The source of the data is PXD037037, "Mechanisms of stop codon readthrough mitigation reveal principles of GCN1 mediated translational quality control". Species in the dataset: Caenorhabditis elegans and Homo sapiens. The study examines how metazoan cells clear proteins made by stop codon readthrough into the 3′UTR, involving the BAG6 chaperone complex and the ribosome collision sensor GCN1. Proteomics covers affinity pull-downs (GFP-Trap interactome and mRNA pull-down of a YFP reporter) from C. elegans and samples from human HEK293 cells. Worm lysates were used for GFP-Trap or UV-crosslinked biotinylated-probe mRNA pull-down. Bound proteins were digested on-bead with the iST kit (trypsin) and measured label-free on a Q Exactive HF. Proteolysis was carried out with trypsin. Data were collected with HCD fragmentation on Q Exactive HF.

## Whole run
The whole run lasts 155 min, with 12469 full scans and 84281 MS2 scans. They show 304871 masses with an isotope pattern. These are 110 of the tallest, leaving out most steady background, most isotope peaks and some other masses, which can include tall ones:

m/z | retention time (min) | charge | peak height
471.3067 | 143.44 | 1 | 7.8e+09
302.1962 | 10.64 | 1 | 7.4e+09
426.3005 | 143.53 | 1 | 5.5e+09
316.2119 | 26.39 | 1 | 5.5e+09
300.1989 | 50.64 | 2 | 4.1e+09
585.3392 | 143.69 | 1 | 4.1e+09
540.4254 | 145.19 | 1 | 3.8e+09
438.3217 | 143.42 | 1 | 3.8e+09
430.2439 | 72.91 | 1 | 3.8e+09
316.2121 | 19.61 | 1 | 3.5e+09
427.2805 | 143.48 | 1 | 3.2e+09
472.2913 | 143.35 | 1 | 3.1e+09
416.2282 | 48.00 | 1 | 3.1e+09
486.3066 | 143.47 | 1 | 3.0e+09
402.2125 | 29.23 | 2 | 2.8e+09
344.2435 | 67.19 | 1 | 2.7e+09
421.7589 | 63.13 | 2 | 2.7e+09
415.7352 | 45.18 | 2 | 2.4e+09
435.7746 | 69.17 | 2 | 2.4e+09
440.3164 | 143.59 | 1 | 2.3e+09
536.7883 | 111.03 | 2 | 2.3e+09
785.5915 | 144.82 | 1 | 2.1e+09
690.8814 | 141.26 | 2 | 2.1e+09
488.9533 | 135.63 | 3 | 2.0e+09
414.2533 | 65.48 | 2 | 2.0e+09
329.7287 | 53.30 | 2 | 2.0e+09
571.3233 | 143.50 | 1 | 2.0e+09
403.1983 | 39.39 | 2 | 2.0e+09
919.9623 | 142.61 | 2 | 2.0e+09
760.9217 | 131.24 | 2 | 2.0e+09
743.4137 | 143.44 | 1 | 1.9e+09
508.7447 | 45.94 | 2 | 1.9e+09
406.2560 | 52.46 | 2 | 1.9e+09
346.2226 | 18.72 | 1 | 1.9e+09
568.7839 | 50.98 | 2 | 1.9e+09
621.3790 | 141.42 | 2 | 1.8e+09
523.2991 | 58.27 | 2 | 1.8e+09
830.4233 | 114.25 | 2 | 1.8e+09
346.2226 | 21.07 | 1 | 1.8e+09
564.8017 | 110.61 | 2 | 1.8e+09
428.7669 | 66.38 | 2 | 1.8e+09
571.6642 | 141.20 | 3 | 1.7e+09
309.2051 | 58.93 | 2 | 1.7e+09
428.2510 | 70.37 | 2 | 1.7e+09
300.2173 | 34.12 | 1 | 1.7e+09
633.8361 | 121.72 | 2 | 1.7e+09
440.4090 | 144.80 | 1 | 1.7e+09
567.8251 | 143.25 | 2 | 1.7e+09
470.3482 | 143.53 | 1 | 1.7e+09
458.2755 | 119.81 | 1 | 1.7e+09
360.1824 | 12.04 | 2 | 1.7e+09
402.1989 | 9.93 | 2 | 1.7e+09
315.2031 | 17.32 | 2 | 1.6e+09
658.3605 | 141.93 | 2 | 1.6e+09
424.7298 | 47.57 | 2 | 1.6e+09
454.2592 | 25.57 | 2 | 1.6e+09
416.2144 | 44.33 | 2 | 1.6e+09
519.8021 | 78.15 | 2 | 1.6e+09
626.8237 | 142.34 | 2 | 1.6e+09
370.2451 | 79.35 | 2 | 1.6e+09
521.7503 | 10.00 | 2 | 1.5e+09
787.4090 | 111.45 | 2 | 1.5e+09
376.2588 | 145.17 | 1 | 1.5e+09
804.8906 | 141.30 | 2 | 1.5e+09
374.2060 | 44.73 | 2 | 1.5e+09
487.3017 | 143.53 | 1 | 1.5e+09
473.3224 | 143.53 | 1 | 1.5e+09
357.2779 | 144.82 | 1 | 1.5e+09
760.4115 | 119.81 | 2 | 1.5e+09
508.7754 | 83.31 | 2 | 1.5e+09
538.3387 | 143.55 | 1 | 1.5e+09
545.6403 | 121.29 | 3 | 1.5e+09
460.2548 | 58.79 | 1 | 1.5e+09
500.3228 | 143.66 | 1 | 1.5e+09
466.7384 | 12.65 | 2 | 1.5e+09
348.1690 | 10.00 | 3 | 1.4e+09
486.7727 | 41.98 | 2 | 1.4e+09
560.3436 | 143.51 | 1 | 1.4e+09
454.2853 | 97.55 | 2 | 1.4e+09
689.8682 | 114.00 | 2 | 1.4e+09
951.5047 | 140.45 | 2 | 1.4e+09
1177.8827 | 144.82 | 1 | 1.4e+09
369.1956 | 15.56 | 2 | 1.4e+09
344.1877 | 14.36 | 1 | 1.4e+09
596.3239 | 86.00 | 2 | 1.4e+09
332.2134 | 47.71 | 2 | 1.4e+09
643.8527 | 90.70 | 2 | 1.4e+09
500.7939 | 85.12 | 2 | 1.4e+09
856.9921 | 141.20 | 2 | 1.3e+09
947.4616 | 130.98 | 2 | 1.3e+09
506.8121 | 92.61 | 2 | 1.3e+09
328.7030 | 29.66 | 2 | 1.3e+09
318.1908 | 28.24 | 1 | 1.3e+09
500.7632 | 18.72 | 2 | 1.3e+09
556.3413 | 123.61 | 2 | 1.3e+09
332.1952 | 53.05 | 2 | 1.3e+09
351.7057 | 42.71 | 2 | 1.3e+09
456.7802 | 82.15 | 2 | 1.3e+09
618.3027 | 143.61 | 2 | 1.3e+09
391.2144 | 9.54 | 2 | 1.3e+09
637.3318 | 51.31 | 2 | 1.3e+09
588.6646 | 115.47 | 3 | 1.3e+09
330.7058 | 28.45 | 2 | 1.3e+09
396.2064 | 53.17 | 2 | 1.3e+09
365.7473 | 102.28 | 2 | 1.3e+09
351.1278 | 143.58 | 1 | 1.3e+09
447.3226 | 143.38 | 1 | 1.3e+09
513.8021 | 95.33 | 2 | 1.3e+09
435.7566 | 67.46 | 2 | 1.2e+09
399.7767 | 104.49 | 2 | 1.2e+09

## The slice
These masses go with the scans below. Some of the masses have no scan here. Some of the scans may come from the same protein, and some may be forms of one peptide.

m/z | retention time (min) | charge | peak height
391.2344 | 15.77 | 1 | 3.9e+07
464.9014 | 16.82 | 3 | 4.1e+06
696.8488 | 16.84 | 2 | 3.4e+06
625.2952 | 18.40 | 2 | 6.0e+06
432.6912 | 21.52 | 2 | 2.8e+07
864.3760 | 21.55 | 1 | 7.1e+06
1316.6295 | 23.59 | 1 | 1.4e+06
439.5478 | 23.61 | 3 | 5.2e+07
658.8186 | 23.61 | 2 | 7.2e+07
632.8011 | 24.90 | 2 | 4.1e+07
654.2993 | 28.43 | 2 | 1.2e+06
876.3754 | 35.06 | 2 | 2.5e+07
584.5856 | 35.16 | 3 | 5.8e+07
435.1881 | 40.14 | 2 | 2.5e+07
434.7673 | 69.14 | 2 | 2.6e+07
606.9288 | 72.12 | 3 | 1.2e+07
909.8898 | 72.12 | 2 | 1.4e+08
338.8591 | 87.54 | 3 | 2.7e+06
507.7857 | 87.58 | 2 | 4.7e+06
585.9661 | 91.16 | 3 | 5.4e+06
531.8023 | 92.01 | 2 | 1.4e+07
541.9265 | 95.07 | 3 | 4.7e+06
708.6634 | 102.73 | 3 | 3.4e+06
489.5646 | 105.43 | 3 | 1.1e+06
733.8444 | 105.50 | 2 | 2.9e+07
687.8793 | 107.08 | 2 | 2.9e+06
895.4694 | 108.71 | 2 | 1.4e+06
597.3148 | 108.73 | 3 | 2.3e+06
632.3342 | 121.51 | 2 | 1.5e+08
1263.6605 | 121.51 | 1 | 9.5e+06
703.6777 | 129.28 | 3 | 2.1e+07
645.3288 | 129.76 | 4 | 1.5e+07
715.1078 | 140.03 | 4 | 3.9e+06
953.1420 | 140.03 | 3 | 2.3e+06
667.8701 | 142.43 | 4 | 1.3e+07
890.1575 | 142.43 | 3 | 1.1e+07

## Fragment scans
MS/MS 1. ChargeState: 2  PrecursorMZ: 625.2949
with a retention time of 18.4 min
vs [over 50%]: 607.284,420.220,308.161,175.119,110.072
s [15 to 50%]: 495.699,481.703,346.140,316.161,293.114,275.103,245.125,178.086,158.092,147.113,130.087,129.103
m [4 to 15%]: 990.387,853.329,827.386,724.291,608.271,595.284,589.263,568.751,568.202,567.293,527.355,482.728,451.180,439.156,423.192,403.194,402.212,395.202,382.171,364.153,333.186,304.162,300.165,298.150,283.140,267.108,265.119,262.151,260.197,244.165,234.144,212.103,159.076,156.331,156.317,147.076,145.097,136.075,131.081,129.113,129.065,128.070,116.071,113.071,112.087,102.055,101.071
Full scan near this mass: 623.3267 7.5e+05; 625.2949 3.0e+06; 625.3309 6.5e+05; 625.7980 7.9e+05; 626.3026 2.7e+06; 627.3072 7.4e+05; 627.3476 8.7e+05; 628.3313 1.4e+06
Peak annotations: 147.113: y1+ +K; 260.197: y2+ +I; 827.386: y7+; 482.728: y8++ +H; 568.751: y10++ +GD; 423.192: b4+; 724.291: b7+ +DAD; 853.329: b8+ +E; 990.387: b9+ +H; 495.699: b9++; 129.103: y1-H2O+; 130.087: y1-NH3+; 395.202: a4+; 439.156: internal-DHDA; 102.055: E immonium; 110.072: H immonium
First choice: IGDHDADEHIK (99%)
Source protein: Phospholipid/glycerol acyltransferase domain-containing protein (acl-5, Q21812)

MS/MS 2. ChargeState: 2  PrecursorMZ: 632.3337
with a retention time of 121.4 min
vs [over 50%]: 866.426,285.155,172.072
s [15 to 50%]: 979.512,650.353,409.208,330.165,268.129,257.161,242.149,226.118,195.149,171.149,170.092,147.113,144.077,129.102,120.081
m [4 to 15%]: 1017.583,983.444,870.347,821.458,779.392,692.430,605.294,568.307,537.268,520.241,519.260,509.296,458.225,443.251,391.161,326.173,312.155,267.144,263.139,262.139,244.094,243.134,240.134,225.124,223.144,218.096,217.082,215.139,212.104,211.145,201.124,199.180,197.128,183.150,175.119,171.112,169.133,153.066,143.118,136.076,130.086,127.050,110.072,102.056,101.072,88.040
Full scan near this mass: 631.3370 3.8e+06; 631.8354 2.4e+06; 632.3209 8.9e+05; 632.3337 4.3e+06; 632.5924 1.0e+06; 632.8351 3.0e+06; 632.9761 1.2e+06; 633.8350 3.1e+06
Peak annotations: 147.113: y1+ +K; 262.139: y2+ +D; 409.208: y3+ +F; 537.268: y4+ +Q; 650.353: y5+ +L; 779.392: y6+ +E; 866.426: y7+ +S; 979.512: y8+ +I; 172.072: b2+ +NG; 285.155: b3+ +L; 129.102: y1-H2O+; 130.086: y1-NH3+; 519.260: y4-H2O+; 520.241: y4-NH3+; 267.144: b3-H2O+; 268.129: b3-NH3+; 144.077: a2+; 257.161: a3+; 143.118: internal-GL-CO; 171.112: internal-GL; 201.124: internal-IS; 215.139: internal-EL-CO; 217.082: internal-SE; 225.124: internal-EL-H2O; 242.149: internal-LQ; 243.134: internal-EL; 312.155: internal-ISE-H2O; 330.165: internal-ISE; 391.161: internal-QFD; 443.251: internal-LISE; 458.225: internal-SELQ; 88.040: D immonium; 101.072: Q immonium; 102.056: E immonium; 120.081: F immonium
First choice: NGLISELQFDK (99%)
Source protein: Vitellogenin-2 (vit-2, P05690)

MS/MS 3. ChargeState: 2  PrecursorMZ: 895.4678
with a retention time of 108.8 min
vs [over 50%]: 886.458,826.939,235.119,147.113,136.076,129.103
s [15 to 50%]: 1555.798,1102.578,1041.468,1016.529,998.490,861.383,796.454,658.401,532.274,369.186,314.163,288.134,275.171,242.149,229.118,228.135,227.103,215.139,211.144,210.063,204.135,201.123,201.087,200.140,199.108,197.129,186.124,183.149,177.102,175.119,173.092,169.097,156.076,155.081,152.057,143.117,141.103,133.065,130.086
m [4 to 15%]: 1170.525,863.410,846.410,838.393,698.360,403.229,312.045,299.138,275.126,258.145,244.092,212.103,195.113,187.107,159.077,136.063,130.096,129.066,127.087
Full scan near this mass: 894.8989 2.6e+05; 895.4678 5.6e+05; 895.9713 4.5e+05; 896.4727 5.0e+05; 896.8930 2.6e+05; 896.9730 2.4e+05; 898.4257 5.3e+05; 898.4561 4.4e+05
Peak annotations: 147.113: y1+ +K; 204.135: y2+ +G; 275.171: y3+ +A; 403.229: y4+ +Q; 532.274: y5+ +E; 1102.578: y11+; 1555.798: y15+; 826.939: y16++ +P; 235.119: b2+ +HP; 1016.529: b10+; 129.103: y1-H2O+; 130.086: y1-NH3+; 186.124: y2-H2O+; 187.107: y2-NH3+; 258.145: y3-NH3+; 314.163: b3-H2O+; 886.458: prec-H2O++
First choice: HPPAWVASAVLEEQAGK (99%)
Source protein: Pre-mRNA-processing factor 6 (prp-6, Q9GRZ2)

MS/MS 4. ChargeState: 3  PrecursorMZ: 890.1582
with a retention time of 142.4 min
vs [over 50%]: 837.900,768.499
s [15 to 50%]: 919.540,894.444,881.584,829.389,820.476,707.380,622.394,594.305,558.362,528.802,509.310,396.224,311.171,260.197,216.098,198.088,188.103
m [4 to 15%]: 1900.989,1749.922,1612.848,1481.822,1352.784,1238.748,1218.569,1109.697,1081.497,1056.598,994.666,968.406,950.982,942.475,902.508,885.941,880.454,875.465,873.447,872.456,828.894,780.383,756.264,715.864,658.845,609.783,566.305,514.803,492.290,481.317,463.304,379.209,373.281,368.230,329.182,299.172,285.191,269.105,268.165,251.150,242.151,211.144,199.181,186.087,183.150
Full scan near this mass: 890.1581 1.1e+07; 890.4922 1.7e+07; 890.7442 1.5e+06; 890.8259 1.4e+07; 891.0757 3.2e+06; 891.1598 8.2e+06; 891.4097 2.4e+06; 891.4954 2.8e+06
Peak annotations: 260.197: y2+ +LK; 373.281: y3+ +I; 558.362: y5+ +GQ; 768.499: y7+ +PL; 881.584: y8+ +L; 994.666: y9+ +I; 1109.697: y10+ +D; 1238.748: y11+ +E; 1352.784: y12+ +N; 1481.822: y13+ +E; 1612.848: y14+ +M; 1749.922: y15+ +H; 875.465: y15++; 216.098: b2+ +NT; 329.182: b3+ +I; 594.305: b5+ +QH; 707.380: b6+ +I; 820.476: b7+ +L; 919.540: b8+ +V; 1056.598: b9+ +H; 528.802: b9++; 658.845: b11++ +ME; 715.864: b12++ +N; 780.383: b13++ +E; 837.900: b14++ +D; 894.444: b15++ +I; 950.982: b16++ +L; 198.088: b2-H2O+; 311.171: b3-H2O+; 902.508: b8-NH3+; 828.894: b14-H2O++; 829.389: b14-NH3++; 942.475: b16-NH3++; 188.103: a2+; 566.305: a5+; 183.150: internal-LP-CO; 186.087: internal-GQ; 211.144: internal-LP; 242.151: internal-IQ; 251.150: internal-HI; 268.165: internal-PLG; 269.105: internal-HM; 299.172: internal-LGQ; 379.209: internal-IQH; 396.224: internal-PLGQ; 463.304: internal-HILV; 509.310: internal-PLGQI; 622.394: internal-PLGQIL
First choice: NTIQHILVHMENEDILPLGQILK (99%)
Source protein: Vitellogenin-2 (vit-2, P05690)

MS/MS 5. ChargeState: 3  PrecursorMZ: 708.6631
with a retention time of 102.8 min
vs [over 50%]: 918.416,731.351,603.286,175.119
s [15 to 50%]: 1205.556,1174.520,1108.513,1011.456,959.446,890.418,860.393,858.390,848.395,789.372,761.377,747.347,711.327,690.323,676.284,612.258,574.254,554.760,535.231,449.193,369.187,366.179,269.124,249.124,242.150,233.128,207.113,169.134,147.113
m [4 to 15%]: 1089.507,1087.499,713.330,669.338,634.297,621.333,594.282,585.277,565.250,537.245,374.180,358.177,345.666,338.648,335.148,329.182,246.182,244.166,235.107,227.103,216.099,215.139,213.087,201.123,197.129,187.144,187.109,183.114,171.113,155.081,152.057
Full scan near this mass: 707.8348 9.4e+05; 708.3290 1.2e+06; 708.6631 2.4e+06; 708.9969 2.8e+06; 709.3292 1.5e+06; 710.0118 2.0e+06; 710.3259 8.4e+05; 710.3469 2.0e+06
Peak annotations: 175.119: y1+ +R; 335.148: y2+ +C(+57.02); 535.231: y4+ +AE; 634.297: y5+ +V; 731.351: y6+ +P; 366.179: y6++; 860.393: y7+ +E; 574.254: b9-NH3++; 249.124: a2+
First choice: EFSHRIC(+57.02)FSVEPVAEC(+57.02)R at M+1 (90%)
Source protein: Vitellogenin-2 (vit-2, P05690) (or a close relative)

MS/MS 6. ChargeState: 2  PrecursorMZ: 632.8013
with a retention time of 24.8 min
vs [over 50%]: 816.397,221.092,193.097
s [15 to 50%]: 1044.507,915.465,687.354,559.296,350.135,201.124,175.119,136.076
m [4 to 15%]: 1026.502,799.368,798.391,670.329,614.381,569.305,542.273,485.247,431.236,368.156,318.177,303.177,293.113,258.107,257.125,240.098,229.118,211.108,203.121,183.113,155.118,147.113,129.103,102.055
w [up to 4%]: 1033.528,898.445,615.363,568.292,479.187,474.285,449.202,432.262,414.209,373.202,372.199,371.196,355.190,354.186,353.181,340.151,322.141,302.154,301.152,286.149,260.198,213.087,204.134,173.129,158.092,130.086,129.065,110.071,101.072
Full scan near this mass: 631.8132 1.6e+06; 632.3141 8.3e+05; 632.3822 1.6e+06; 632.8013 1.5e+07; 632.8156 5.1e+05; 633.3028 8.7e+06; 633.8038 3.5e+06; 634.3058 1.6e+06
Peak annotations: 175.119: y1+ +R; 303.177: y2+ +Q; 431.236: y3+ +Q; 559.296: y4+ +Q; 687.354: y5+ +Q; 816.397: y6+ +E; 915.465: y7+ +V; 1044.507: y8+ +E; 221.092: b2+ +GY; 350.135: b3+ +E; 449.202: b4+ +V; 158.092: y1-NH3+; 286.149: y2-NH3+; 414.209: y3-NH3+; 542.273: y4-NH3+; 670.329: y5-NH3+; 798.391: y6-H2O+; 799.368: y6-NH3+; 898.445: y7-NH3+; 1026.502: y8-H2O+; 193.097: a2+; 322.141: a3+; 201.124: internal-EV-CO; 211.108: internal-EV-H2O; 229.118: internal-EV; 240.098: internal-EQ-H2O; 257.125: internal-QQ; 258.107: internal-EQ; 293.113: internal-YE; 101.072: Q immonium; 102.055: E immonium; 136.076: Y immonium
First choice: GYEVEQQQQR (99%)
Source protein: Vitellogenin-2 (vit-2, P05690)

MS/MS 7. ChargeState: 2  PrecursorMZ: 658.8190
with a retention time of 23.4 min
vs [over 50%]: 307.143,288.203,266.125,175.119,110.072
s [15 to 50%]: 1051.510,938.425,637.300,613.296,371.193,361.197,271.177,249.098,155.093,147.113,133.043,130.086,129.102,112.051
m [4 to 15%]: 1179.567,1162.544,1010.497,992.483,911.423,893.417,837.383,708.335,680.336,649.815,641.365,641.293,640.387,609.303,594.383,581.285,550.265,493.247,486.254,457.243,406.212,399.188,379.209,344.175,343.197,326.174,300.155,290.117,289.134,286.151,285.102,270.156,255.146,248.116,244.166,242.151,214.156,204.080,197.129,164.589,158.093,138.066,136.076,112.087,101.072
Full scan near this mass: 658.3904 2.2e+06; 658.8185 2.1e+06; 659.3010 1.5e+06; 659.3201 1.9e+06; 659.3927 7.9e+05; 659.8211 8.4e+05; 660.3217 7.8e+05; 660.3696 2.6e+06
Peak annotations: 147.113: y1+ +K; 307.143: y2+ +C(+57.02); 406.212: y3+ +V; 493.247: y4+ +S; 550.265: y5+ +G; 637.300: y6+ +S; 708.335: y7+ +A; 837.383: y8+ +E; 938.425: y9+ +T; 1051.510: y10+ +L; 1179.567: y11+ +Q; 266.125: b2+ +HQ; 379.209: b3+ +L; 609.303: b5+ +TE; 680.336: b6+ +A; 911.423: b9+ +SGS; 1010.497: b10+ +V; 129.102: y1-H2O+; 130.086: y1-NH3+; 289.134: y2-H2O+; 290.117: y2-NH3+; 1162.544: y11-NH3+; 581.285: y11-H2O++; 248.116: b2-H2O+; 249.098: b2-NH3+; 361.197: b3-H2O+; 893.417: b9-H2O+; 992.483: b10-H2O+; 649.815: prec-H2O++; 214.156: internal-QL-CO; 242.151: internal-QL; 343.197: internal-QLT; 101.072: Q immonium; 110.072: H immonium; 133.043: C(cam) immonium
First choice: HQLTEASGSVC(+57.02)K (99%)
Source protein: Vitellogenin-2 (vit-2, P05690)

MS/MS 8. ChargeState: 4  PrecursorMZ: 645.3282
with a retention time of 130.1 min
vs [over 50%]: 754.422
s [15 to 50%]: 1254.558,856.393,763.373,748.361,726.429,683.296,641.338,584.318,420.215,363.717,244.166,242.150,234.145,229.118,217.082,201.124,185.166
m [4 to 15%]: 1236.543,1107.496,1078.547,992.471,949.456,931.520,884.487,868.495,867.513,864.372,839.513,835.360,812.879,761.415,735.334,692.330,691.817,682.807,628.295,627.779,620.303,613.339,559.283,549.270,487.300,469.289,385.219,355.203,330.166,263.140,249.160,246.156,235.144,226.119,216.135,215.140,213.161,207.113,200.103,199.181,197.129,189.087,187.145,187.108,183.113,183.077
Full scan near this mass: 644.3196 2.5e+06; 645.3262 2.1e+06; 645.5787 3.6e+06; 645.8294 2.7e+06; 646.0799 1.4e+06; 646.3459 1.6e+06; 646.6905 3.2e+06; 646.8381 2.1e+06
Peak annotations: 234.145: y2+ +SK; 549.270: y4+ +EW; 620.303: y5+ +A; 735.334: y6+ +D; 864.372: y7+ +E; 992.471: y8+ +K; 1107.496: y9+ +D; 1254.558: y10+ +F; 627.779: y10++; 691.817: y11++ +Q; 748.361: y12++ +L; 812.879: y13++ +E; 856.393: y14++ +S; 200.103: b2+ +AQ; 469.289: b4+ +LR; 235.144: b4++; 584.318: b5+ +N(+0.98); 641.338: b6+ +G; 754.422: b7+ +L; 867.513: b8+ +I; 216.135: y2-H2O+; 1236.543: y10-H2O+; 682.807: y11-H2O++; 683.296: y11-NH3++; 183.077: b2-NH3+; 613.339: a6+; 726.429: a7+; 839.513: a8+; 183.113: internal-IS-H2O; 189.087: internal-SE-CO; 201.124: internal-IS; 217.082: internal-SE; 242.150: internal-QL; 330.166: internal-ISE; 385.219: internal-LRN(+0.98)
First choice: AQLRN(+0.98)GLISELQFDKEDAEWSK (98%)
Source protein: Vitellogenin-2 (vit-2, P05690)

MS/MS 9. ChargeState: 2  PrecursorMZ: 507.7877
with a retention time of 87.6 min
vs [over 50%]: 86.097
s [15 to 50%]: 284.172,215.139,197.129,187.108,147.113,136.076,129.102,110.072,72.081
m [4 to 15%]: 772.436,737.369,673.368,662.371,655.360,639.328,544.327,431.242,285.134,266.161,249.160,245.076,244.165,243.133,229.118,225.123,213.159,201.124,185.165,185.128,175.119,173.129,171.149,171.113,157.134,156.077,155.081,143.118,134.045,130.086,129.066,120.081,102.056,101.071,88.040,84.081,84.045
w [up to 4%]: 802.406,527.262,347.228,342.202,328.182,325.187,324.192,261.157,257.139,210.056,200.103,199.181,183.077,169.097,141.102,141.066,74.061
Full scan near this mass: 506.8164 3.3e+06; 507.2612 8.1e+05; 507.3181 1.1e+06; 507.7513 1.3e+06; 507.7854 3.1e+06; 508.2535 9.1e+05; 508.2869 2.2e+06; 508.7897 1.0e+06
Peak annotations: 147.113: y1+ +K; 284.172: y2+ +H; 431.242: y3+ +F; 544.327: y4+ +L; 673.368: y5+ +E; 772.436: y6+ +V; 243.133: b2+ +EL; 342.202: b3+ +V; 129.102: y1-H2O+; 130.086: y1-NH3+; 266.161: y2-H2O+; 655.360: y5-H2O+; 328.182: y5-H2O++; 225.123: b2-H2O+; 324.192: b3-H2O+; 102.056: a1+; 215.139: a2+; 185.165: internal-LV-CO; 201.124: internal-VE-CO; 213.159: internal-LV; 229.118: internal-VE; 257.139: internal-FH-CO; 261.157: internal-LF; 285.134: internal-FH; 527.262: internal-ELFH; 72.081: V immonium; 84.045: E-H2O immonium; 84.081: K-NH3 immonium; 86.097: L/I immonium; 110.072: H immonium; 120.081: F immonium
First choice: ELVELFHK (99%)
Source protein: Pre-mRNA-processing factor 6 (prp-6, Q9GRZ2)

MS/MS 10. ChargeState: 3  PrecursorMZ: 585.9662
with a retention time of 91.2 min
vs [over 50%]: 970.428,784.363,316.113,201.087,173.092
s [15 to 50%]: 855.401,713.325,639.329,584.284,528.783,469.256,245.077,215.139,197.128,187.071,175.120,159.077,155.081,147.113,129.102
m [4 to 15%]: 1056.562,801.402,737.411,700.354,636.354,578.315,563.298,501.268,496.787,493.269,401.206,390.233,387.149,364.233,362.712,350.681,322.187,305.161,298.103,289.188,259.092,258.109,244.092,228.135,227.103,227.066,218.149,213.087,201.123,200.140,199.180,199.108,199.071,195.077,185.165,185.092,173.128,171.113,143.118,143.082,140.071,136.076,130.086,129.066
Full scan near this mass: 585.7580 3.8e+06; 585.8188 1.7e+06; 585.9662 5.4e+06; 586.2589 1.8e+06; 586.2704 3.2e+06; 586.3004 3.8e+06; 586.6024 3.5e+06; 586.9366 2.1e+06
Peak annotations: 175.120: y1+ +R; 563.298: y4+ +QM(+15.99)I; 700.354: y5+ +H; 350.681: y5++; 801.402: y6+ +T; 401.206: y6++; 493.269: y8++ +AL; 1056.562: y9+ +A; 528.783: y9++; 578.315: y10++ +V; 636.354: y5-CH4SO+; 496.787: y9-CH4SO++; 213.087: b2-H2O+
First choice: ETNQQVAALTHQM(+15.99)IR (99%)
Source protein: Vitellogenin-2 (vit-2, P05690) (or a close relative)
Probable second peptide in the scan: AEDAAEDFFR (2+, m/z 585.76): 201.087: b2+; 316.113: b3+; 322.187: y2+; 387.149: b4+; 469.256: y3+; 584.284: y4+; 713.325: y5+; 784.363: y6+; 855.401: y7+; 970.428: y8+

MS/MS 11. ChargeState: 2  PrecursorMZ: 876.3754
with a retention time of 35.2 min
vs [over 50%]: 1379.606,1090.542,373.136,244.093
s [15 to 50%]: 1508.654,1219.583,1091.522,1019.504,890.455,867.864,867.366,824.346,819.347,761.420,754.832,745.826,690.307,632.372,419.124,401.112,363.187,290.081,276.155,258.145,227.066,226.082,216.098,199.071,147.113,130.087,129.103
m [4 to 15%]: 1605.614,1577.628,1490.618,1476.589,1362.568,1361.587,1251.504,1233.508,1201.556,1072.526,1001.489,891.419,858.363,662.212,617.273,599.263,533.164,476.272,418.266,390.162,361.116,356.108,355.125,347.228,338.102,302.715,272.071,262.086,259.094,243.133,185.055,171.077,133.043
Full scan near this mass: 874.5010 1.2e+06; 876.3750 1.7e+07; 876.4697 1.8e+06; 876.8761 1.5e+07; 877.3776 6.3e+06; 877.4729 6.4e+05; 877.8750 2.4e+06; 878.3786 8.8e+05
Peak annotations: 147.113: y1+ +K; 276.155: y2+ +E; 363.187: y3+ +S; 476.272: y4+ +L; 632.372: y5+ +R; 761.420: y6+ +E; 890.455: y7+ +E; 1019.504: y8+ +E; 1090.542: y9+ +A; 1219.583: y10+ +E; 1379.606: y11+ +C(+57.02); 690.307: y11++; 1508.654: y12+ +E; 754.832: y12++; 819.347: y13++ +E; 244.093: b2+ +NE; 373.136: b3+ +E; 533.164: b4+ +C(+57.02); 662.212: b5+ +E; 1476.589: b12+; 1605.614: b13+ +E; 129.103: y1-H2O+; 130.087: y1-NH3+; 258.145: y2-H2O+; 1001.489: y8-H2O+; 1072.526: y9-H2O+; 1201.556: y10-H2O+; 1361.587: y11-H2O+; 1362.568: y11-NH3+; 745.826: y12-H2O++; 226.082: b2-H2O+; 227.066: b2-NH3+; 355.125: b3-H2O+; 356.108: b3-NH3+; 216.098: a2+; 867.366: prec-H2O++; 867.864: prec-NH3++; 259.094: internal-EE; 262.086: internal-EC(+57.02)-CO; 272.071: internal-EC(+57.02)-H2O; 290.081: internal-EC(+57.02); 361.116: internal-C(+57.02)EA; 401.112: internal-EEC(+57.02)-H2O; 419.124: internal-EEC(+57.02); 133.043: C(cam) immonium
First choice: NEEC(+57.02)EAEEERLSEK (99%)
Source protein: Vitellogenin-2 (vit-2, P05690) (or a close relative)

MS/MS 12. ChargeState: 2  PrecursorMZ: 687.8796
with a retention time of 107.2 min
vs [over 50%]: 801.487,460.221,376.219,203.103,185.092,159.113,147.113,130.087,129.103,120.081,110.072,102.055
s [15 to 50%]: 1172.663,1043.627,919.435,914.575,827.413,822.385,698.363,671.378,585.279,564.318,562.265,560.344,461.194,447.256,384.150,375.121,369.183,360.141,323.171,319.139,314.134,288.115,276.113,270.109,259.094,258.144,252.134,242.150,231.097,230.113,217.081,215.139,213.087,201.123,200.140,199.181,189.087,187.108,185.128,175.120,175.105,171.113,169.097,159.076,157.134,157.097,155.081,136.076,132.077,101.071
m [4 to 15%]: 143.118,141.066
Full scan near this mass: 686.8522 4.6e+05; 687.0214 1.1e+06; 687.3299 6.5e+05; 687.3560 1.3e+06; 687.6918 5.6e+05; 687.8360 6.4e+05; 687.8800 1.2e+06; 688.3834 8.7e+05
Peak annotations: 147.113: y1+ +K; 376.219: y3+ +TQ; 447.256: y4+ +A; 560.344: y5+ +L; 801.487: y7+ +LQ; 914.575: y8+ +I; 1043.627: y9+ +E; 1172.663: y10+ +E; 203.103: b2+ +TT; 461.194: b4+ +EE; 129.103: y1-H2O+; 130.087: y1-NH3+; 258.144: y2-NH3+; 671.378: y6-NH3+; 185.092: b2-H2O+; 314.134: b3-H2O+; 175.105: a2+; 360.141: internal-TEE; 101.071: Q immonium; 102.055: E immonium
First choice: TTEEILQLATQK (99%)
Source protein: Pre-mRNA-processing factor 6 (prp-6, Q9GRZ2)

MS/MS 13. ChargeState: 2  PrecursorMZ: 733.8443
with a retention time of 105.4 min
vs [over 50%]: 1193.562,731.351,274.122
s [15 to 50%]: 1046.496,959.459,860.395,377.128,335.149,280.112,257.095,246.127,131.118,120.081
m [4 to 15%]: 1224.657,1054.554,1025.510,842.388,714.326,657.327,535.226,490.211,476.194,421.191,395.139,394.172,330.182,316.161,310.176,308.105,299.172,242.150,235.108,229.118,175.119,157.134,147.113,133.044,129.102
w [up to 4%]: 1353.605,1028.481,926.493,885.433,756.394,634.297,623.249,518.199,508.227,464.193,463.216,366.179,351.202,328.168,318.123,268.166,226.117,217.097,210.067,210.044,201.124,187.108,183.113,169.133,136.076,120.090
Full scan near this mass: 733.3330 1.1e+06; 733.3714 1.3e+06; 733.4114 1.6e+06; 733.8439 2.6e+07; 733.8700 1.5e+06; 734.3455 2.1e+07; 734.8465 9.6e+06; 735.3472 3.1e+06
Peak annotations: 175.119: y1+ +R; 335.149: y2+ +C(+57.02); 464.193: y3+ +E; 535.226: y4+ +A; 634.297: y5+ +V; 731.351: y6+ +P; 366.179: y6++; 860.395: y7+ +E; 959.459: y8+ +V; 1046.496: y9+ +S; 1193.562: y10+ +F; 1353.605: y11+ +C(+57.02); 274.122: b2+ +IC(+57.02); 421.191: b3+ +F; 508.227: b4+ +S; 318.123: y2-NH3+; 518.199: y4-NH3+; 714.326: y6-NH3+; 842.388: y7-H2O+; 1028.481: y9-H2O+; 490.211: b4-H2O+; 246.127: a2+; 187.108: internal-SV; 201.124: internal-VE-CO; 217.097: internal-FS-H2O; 229.118: internal-VE; 235.108: internal-FS; 268.166: internal-PVA; 280.112: internal-C(+57.02)F-CO; 308.105: internal-C(+57.02)F; 377.128: internal-C(+57.02)FS-H2O; 395.139: internal-C(+57.02)FS; 463.216: internal-FSVE; 120.081: F immonium; 133.044: C(cam) immonium
First choice: IC(+57.02)FSVEPVAEC(+57.02)R (99%)
Source protein: Vitellogenin-2 (vit-2, P05690) (or a close relative)

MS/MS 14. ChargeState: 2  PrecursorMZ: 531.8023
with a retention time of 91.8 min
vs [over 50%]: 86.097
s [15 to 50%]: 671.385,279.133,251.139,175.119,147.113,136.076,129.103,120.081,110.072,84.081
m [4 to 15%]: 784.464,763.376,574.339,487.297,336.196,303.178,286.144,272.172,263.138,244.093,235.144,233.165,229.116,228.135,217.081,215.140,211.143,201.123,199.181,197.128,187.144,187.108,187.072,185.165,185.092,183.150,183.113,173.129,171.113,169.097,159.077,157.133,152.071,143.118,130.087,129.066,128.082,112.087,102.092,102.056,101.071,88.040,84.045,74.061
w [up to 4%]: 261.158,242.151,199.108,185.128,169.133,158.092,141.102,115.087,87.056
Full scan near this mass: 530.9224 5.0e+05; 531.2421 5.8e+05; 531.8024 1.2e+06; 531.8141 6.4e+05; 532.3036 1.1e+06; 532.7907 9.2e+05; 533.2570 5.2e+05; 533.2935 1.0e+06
Peak annotations: none
First choice: unassigned

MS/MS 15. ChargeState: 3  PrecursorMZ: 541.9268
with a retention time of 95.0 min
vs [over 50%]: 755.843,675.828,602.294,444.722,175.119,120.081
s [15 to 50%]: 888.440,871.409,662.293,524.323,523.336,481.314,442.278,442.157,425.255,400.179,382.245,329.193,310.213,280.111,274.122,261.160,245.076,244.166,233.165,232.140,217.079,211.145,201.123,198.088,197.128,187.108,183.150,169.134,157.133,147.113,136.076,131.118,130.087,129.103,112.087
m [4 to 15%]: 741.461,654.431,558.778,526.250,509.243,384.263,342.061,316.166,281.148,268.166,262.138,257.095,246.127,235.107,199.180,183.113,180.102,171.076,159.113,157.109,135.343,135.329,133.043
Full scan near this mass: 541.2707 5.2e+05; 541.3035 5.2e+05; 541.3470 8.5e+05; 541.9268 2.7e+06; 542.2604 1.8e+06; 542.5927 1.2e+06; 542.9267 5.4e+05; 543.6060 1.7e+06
Peak annotations: none
First choice: unassigned

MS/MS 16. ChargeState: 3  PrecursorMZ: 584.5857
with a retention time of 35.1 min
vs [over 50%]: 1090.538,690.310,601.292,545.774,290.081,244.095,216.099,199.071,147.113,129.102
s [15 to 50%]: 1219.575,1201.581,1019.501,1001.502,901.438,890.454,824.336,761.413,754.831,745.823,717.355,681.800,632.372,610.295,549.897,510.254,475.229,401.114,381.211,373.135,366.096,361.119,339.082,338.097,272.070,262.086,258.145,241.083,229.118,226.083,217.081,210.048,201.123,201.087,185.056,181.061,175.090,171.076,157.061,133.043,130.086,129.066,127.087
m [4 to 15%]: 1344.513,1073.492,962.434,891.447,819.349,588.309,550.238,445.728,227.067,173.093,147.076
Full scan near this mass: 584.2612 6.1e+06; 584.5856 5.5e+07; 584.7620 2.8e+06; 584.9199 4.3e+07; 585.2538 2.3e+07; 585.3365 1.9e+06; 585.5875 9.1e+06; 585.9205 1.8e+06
Same neutral mass as scan 11, in a different charge state and at about the same time. The peaks in common include that scan's y6+, y7+, y8+, y9+, y10+, y11++, y12++ and y13++.
Peak annotations: 147.113: y1+ +K; 632.372: y5+; 761.413: y6+ +E; 381.211: y6++; 890.454: y7+ +E; 445.728: y7++; 1019.501: y8+ +E; 510.254: y8++; 1090.538: y9+ +A; 545.774: y9++; 1219.575: y10+ +E; 610.295: y10++; 690.310: y11++ +C(+57.02); 754.831: y12++ +E; 819.349: y13++ +E; 244.095: b2+ +NE; 373.135: b3+ +E; 129.102: y1-H2O+; 130.086: y1-NH3+; 258.145: y2-H2O+; 173.093: y3-H2O++; 1201.581: y10-H2O+; 601.292: y10-H2O++; 681.800: y11-NH3++; 745.823: y12-H2O++; 226.083: b2-H2O+; 227.067: b2-NH3+; 216.099: a2+; 199.071: internal-SE-H2O; 201.087: internal-EA; 201.123: internal-LS; 217.081: internal-SE; 262.086: internal-EC(+57.02)-CO; 272.070: internal-EC(+57.02)-H2O; 290.081: internal-EC(+57.02); 361.119: internal-C(+57.02)EA; 133.043: C(cam) immonium
First choice: NEEC(+57.02)EAEEERLSEK (99%)
Source protein: Vitellogenin-2 (vit-2, P05690) (or a close relative)

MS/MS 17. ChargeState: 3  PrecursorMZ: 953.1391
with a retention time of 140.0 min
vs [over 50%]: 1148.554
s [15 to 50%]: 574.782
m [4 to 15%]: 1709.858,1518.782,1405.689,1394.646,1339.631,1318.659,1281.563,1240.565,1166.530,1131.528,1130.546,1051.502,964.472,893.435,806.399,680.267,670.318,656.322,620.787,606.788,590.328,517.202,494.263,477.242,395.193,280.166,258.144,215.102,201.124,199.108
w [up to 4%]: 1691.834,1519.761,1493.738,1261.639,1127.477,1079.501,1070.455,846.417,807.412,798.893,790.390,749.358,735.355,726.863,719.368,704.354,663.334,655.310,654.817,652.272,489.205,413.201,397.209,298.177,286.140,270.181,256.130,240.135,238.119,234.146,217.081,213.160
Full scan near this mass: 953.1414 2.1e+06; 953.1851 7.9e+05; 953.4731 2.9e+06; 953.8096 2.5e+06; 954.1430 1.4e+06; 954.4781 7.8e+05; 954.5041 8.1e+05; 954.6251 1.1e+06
Peak annotations: 477.242: y4+; 590.328: y5+ +L; 719.368: y6+ +E; 806.399: y7+ +S; 893.435: y8+ +S; 964.472: y9+ +A; 1051.502: y10+ +S; 1148.554: y11+ +P; 574.782: y11++; 1261.639: y12+ +L; 1318.659: y13+ +G; 1405.689: y14+ +S; 1518.782: y15+ +L; 217.081: b2+ +TD; 517.202: b4+ +YH; 680.267: b5+ +Y; 1070.455: b8+ +KFD; 1127.477: b9+ +G; 1240.565: b10+ +L; 620.787: b10++; 1339.631: b11+ +V; 670.318: b11++; 726.863: b12++ +L; 798.893: b14++ +SG; 1709.858: b15+ +L; 395.193: y7-NH3++; 1130.546: y11-H2O+; 1131.528: y11-NH3+; 1691.834: b15-H2O+; 846.417: b15-H2O++; 652.272: a5+; 201.124: internal-LS; 213.160: internal-LV; 238.119: internal-PSA-H2O; 240.135: internal-LSG-H2O; 256.130: internal-PSA; 258.144: internal-LSG; 270.181: internal-GLV; 280.166: internal-LPS-H2O; 286.140: internal-DGL; 298.177: internal-LPS
First choice: TDYHYKFDGLVLSGLPSASSELSQSR (99%)
Source protein: Vitellogenin-2 (vit-2, P05690)

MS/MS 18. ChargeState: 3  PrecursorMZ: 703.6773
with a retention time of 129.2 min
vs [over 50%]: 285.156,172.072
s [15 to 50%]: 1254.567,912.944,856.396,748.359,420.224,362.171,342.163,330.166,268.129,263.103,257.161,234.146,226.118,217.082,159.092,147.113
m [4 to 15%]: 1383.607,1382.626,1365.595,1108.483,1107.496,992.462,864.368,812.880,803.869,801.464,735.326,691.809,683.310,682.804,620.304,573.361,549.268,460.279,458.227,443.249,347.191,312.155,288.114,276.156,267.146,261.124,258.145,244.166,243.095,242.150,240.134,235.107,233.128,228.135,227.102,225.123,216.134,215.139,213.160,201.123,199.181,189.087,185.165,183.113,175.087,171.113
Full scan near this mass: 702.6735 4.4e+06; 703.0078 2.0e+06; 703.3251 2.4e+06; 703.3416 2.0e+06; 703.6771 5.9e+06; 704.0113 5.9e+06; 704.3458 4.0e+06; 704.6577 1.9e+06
Compared with scan 2, the neutral mass is about 845.36 Da heavier. Recurring here: scan 2's b2+, b3+ and y1+. Moved by the same mass: that scan's y2+ to 1107.496 (y9+ here), y3+ to 1254.567 (y10+ here), y4+ to 1382.626 (y11+ here).
Peak annotations: 147.113: y1+ +K; 234.146: y2+ +S; 420.224: y3+ +W; 549.268: y4+ +E; 620.304: y5+ +A; 735.326: y6+ +D; 864.368: y7+ +E; 992.462: y8+ +K; 1107.496: y9+ +D; 1254.567: y10+ +F; 1382.626: y11+ +Q; 691.809: y11++; 748.359: y12++ +L; 812.880: y13++ +E; 856.396: y14++ +S; 912.944: y15++ +I; 172.072: b2+ +NG; 285.156: b3+ +L; 216.134: y2-H2O+; 1365.595: y11-NH3+; 682.804: y11-H2O++; 683.310: y11-NH3++; 803.869: y13-H2O++; 267.146: b3-H2O+; 268.129: b3-NH3+; 257.161: a3+; 171.113: internal-GL; 183.113: internal-IS-H2O; 189.087: internal-SE-CO; 201.123: internal-IS; 217.082: internal-SE; 235.107: internal-FD-CO; 240.134: internal-KE-H2O; 242.150: internal-LQ; 258.145: internal-KE; 263.103: internal-FD; 312.155: internal-ISE-H2O; 330.166: internal-ISE; 443.249: internal-LISE; 458.227: internal-SELQ; 159.092: W immonium
First choice: NGLISELQFDKEDAEWSK (99%)
Source protein: Vitellogenin-2 (vit-2, P05690)

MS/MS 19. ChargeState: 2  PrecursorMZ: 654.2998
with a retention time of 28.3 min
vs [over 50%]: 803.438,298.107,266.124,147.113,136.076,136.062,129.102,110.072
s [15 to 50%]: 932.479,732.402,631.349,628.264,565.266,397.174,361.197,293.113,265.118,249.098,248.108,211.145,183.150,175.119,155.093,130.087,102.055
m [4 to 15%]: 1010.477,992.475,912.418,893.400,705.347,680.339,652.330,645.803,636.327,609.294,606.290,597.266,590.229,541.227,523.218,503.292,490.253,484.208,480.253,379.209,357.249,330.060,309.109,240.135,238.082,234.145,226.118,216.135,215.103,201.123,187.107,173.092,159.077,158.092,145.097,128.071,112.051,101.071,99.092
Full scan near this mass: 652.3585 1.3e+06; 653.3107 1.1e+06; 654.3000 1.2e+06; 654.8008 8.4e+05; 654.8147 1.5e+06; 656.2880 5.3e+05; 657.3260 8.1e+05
Relative to scan 7, the neutral mass is about 9.04 Da lighter. Shared peaks include scan 7's b2+, b3+, b5+, b6+, b10+ and y1+. Moved by the same mass: scan 7's y2+ to 298.107, y3+ to 397.174, y4+ to 484.208, y5+ to 541.227, y6+ to 628.264.
Peak annotations: 147.113: y1+ +K; 298.107: y2+ +C(+47.98); 397.174: y3+ +V; 484.208: y4+ +S; 541.227: y5+ +G; 628.264: y6+ +S; 266.124: b2+ +HQ; 379.209: b3+ +L; 480.253: b4+ +T; 609.294: b5+ +E; 680.339: b6+ +A; 1010.477: b10+; 129.102: y1-H2O+; 130.087: y1-NH3+; 523.218: y5-H2O+; 249.098: b2-NH3+; 361.197: b3-H2O+; 893.400: b9-H2O+; 992.475: b10-H2O+; 101.071: Q immonium; 102.055: E immonium; 110.072: H immonium
First choice: HQLTEASGSVC(+47.98)K (90%)
Source protein: Vitellogenin-2 (vit-2, P05690)

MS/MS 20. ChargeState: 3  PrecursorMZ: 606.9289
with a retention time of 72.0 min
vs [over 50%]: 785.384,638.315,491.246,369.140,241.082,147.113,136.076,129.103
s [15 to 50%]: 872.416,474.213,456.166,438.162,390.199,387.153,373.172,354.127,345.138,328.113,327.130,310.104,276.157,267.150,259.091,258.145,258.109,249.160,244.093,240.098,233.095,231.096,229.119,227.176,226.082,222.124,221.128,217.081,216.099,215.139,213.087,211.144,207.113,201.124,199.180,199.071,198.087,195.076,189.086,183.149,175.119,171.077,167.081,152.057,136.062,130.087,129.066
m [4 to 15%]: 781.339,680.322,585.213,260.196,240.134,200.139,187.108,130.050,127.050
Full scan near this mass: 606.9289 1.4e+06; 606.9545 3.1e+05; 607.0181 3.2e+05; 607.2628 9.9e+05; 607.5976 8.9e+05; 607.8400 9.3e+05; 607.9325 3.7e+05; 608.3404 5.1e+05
Peak annotations: 147.113: y1+ +K; 276.157: y2+ +E; 390.199: y3+ +N; 491.246: y4+ +T; 638.315: y5+ +F; 785.384: y6+ +F; 872.416: y7+ +S; 259.091: b2+ +EE; 387.153: b3+ +Q; 129.103: y1-H2O+; 130.087: y1-NH3+; 258.145: y2-H2O+; 373.172: y3-NH3+; 241.082: b2-H2O+; 369.140: b3-H2O+; 585.213: b5-H2O+; 231.096: a2+; 171.077: internal-TS-H2O; 189.086: internal-TS; 198.087: internal-QS-H2O; 199.071: internal-SE-H2O; 216.099: internal-QS; 217.081: internal-SE; 226.082: internal-EN-H2O; 240.098: internal-EQ-H2O; 244.093: internal-EN; 258.109: internal-EQ; 327.130: internal-EQS-H2O; 345.138: internal-EQS
First choice: EEQSEENTSFFTNEK (99%)
Source protein: Vitellogenin-2 (vit-2, P05690) (or a close relative)

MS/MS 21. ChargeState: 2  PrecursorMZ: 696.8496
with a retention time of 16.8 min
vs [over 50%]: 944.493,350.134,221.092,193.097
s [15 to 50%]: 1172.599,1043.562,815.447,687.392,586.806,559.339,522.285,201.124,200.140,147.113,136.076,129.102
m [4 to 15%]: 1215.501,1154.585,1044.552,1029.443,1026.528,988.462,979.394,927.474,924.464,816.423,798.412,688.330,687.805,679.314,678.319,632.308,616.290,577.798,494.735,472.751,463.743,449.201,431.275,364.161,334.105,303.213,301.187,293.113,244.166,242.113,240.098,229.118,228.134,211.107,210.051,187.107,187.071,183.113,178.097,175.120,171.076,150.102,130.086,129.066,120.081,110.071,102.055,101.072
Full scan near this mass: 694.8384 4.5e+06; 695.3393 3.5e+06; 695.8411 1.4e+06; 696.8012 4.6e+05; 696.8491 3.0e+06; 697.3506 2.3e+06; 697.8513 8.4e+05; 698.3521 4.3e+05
Relative to scan 6, the neutral mass is about 128.10 Da heavier. The peaks in common include that scan's b2+, b3+ and b4+. Moved by the same mass: that scan's y1+ to 303.213 (y2+ here), y2+ to 431.275 (y3+ here), y3+ to 559.339 (y4+ here), y4+ to 687.392 (y5+ here), y5+ to 815.447 (y6+ here).
Peak annotations: 147.113: y1+ +K; 303.213: y2+ +R; 431.275: y3+ +Q; 559.339: y4+ +Q; 687.392: y5+ +Q; 815.447: y6+ +Q; 944.493: y7+ +E; 472.751: y7++; 1043.562: y8+ +V; 522.285: y8++; 1172.599: y9+ +E; 586.806: y9++; 221.092: b2+ +GY; 350.134: b3+ +E; 449.201: b4+ +V; 129.102: y1-H2O+; 130.086: y1-NH3+; 798.412: y6-NH3+; 927.474: y7-NH3+; 463.743: y7-H2O++; 1026.528: y8-NH3+; 1154.585: y9-H2O+; 577.798: y9-H2O++; 193.097: a2+; 688.330: prec-NH3++; 201.124: internal-EV-CO; 211.107: internal-EV-H2O; 229.118: internal-EV; 293.113: internal-YE; 101.072: Q immonium; 102.055: E immonium; 136.076: Y immonium
First choice: GYEVEQQQQRK (99%)
Source protein: Vitellogenin-2 (vit-2, P05690)

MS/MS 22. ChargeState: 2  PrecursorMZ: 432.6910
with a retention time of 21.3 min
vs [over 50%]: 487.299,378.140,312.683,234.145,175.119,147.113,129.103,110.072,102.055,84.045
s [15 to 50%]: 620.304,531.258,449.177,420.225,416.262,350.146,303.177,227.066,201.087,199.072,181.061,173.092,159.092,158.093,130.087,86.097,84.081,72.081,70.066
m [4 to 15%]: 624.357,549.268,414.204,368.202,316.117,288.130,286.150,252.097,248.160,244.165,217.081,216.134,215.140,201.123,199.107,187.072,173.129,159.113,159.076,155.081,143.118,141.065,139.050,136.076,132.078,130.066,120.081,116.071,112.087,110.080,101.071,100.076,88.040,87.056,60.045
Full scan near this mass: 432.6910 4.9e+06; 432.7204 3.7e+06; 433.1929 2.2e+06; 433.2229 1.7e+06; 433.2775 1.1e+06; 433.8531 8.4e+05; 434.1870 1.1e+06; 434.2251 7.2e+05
Against scan 18, this peptide measures about 1244.64 Da lighter. Shared peaks include that scan's y1+, y2+, y3+, y4+ and y5+.
Peak annotations: 147.113: y1+ +K; 234.145: y2+ +S; 420.225: y3+ +W; 549.268: y4+ +E; 620.304: y5+ +A; 316.117: b3+ +EDA; 129.103: y1-H2O+; 130.087: y1-NH3+; 216.134: y2-H2O+; 531.258: y4-H2O+; 227.066: b2-H2O+; 102.055: a1+; 217.081: a2+; 60.045: S immonium; 84.045: E-H2O immonium; 84.081: K-NH3 immonium; 88.040: D immonium; 159.092: W immonium
First choice: EDAEWSK (98%)
Source protein: Vitellogenin-2 (vit-2, P05690) (or a close relative)

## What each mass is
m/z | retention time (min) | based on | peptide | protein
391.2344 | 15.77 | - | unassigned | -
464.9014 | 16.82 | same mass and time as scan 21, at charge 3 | GYEVEQQQQRK | vit-2
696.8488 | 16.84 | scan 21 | GYEVEQQQQRK | vit-2
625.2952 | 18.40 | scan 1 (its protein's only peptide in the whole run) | IGDHDADEHIK | acl-5 (rests on one peptide)
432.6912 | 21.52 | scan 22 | EDAEWSK | vit-2 (or a close relative)
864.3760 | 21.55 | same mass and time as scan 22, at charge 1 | EDAEWSK | vit-2 (or a close relative)
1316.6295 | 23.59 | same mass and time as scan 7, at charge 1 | HQLTEASGSVC(+57.02)K | vit-2
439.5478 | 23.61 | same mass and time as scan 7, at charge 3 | HQLTEASGSVC(+57.02)K | vit-2
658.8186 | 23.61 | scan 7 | HQLTEASGSVC(+57.02)K | vit-2
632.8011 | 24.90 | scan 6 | GYEVEQQQQR | vit-2
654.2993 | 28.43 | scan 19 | HQLTEASGSVC(+47.98)K | vit-2
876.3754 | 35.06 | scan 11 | NEEC(+57.02)EAEEERLSEK | vit-2 (or a close relative)
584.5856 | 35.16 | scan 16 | NEEC(+57.02)EAEEERLSEK | vit-2 (or a close relative)
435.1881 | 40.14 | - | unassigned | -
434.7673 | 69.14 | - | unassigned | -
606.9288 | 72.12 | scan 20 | EEQSEENTSFFTNEK | vit-2 (or a close relative)
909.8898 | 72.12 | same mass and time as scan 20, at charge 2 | EEQSEENTSFFTNEK | vit-2 (or a close relative)
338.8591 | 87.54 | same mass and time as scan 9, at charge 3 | ELVELFHK | prp-6
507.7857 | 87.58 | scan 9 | ELVELFHK | prp-6
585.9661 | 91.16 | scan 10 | ETNQQVAALTHQM(+15.99)IR | vit-2 (or a close relative)
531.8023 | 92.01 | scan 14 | unassigned | -
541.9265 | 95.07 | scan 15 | unassigned | -
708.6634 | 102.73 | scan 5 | EFSHRIC(+57.02)FSVEPVAEC(+57.02)R at M+1 | vit-2 (or a close relative)
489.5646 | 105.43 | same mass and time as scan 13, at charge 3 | IC(+57.02)FSVEPVAEC(+57.02)R | vit-2 (or a close relative)
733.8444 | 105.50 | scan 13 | IC(+57.02)FSVEPVAEC(+57.02)R | vit-2 (or a close relative)
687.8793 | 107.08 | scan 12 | TTEEILQLATQK | prp-6
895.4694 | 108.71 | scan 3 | HPPAWVASAVLEEQAGK | prp-6
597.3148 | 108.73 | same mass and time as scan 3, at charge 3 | HPPAWVASAVLEEQAGK | prp-6
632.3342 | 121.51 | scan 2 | NGLISELQFDK | vit-2
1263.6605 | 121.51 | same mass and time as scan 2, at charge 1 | NGLISELQFDK | vit-2
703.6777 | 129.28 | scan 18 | NGLISELQFDKEDAEWSK | vit-2
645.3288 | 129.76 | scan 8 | AQLRN(+0.98)GLISELQFDKEDAEWSK | vit-2
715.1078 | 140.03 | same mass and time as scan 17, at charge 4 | TDYHYKFDGLVLSGLPSASSELSQSR | vit-2
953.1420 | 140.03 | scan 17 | TDYHYKFDGLVLSGLPSASSELSQSR | vit-2
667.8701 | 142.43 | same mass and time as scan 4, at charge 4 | NTIQHILVHMENEDILPLGQILK | vit-2
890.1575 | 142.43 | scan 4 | NTIQHILVHMENEDILPLGQILK | vit-2

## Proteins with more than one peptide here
- Scans 2, 4, 5, 6, 7, 8, 10, 11, 13, 16, 17, 18, 19, 20, 21 and 22: 14 peptides of Vitellogenin-2 (vit-2, P05690). These scans cover residues 28-53, 113-134, 165-179, 402-424, 604-618, 1300-1311, 1473-1486, 1538-1554 and 1556-1566 of its 1613 residues. 6 of the peptides could also come from a close relative.
- Scans 3, 9 and 12: 3 peptides of Pre-mRNA-processing factor 6 (prp-6, Q9GRZ2). These scans cover residues 139-146, 334-350 and 952-963 of its 968 residues.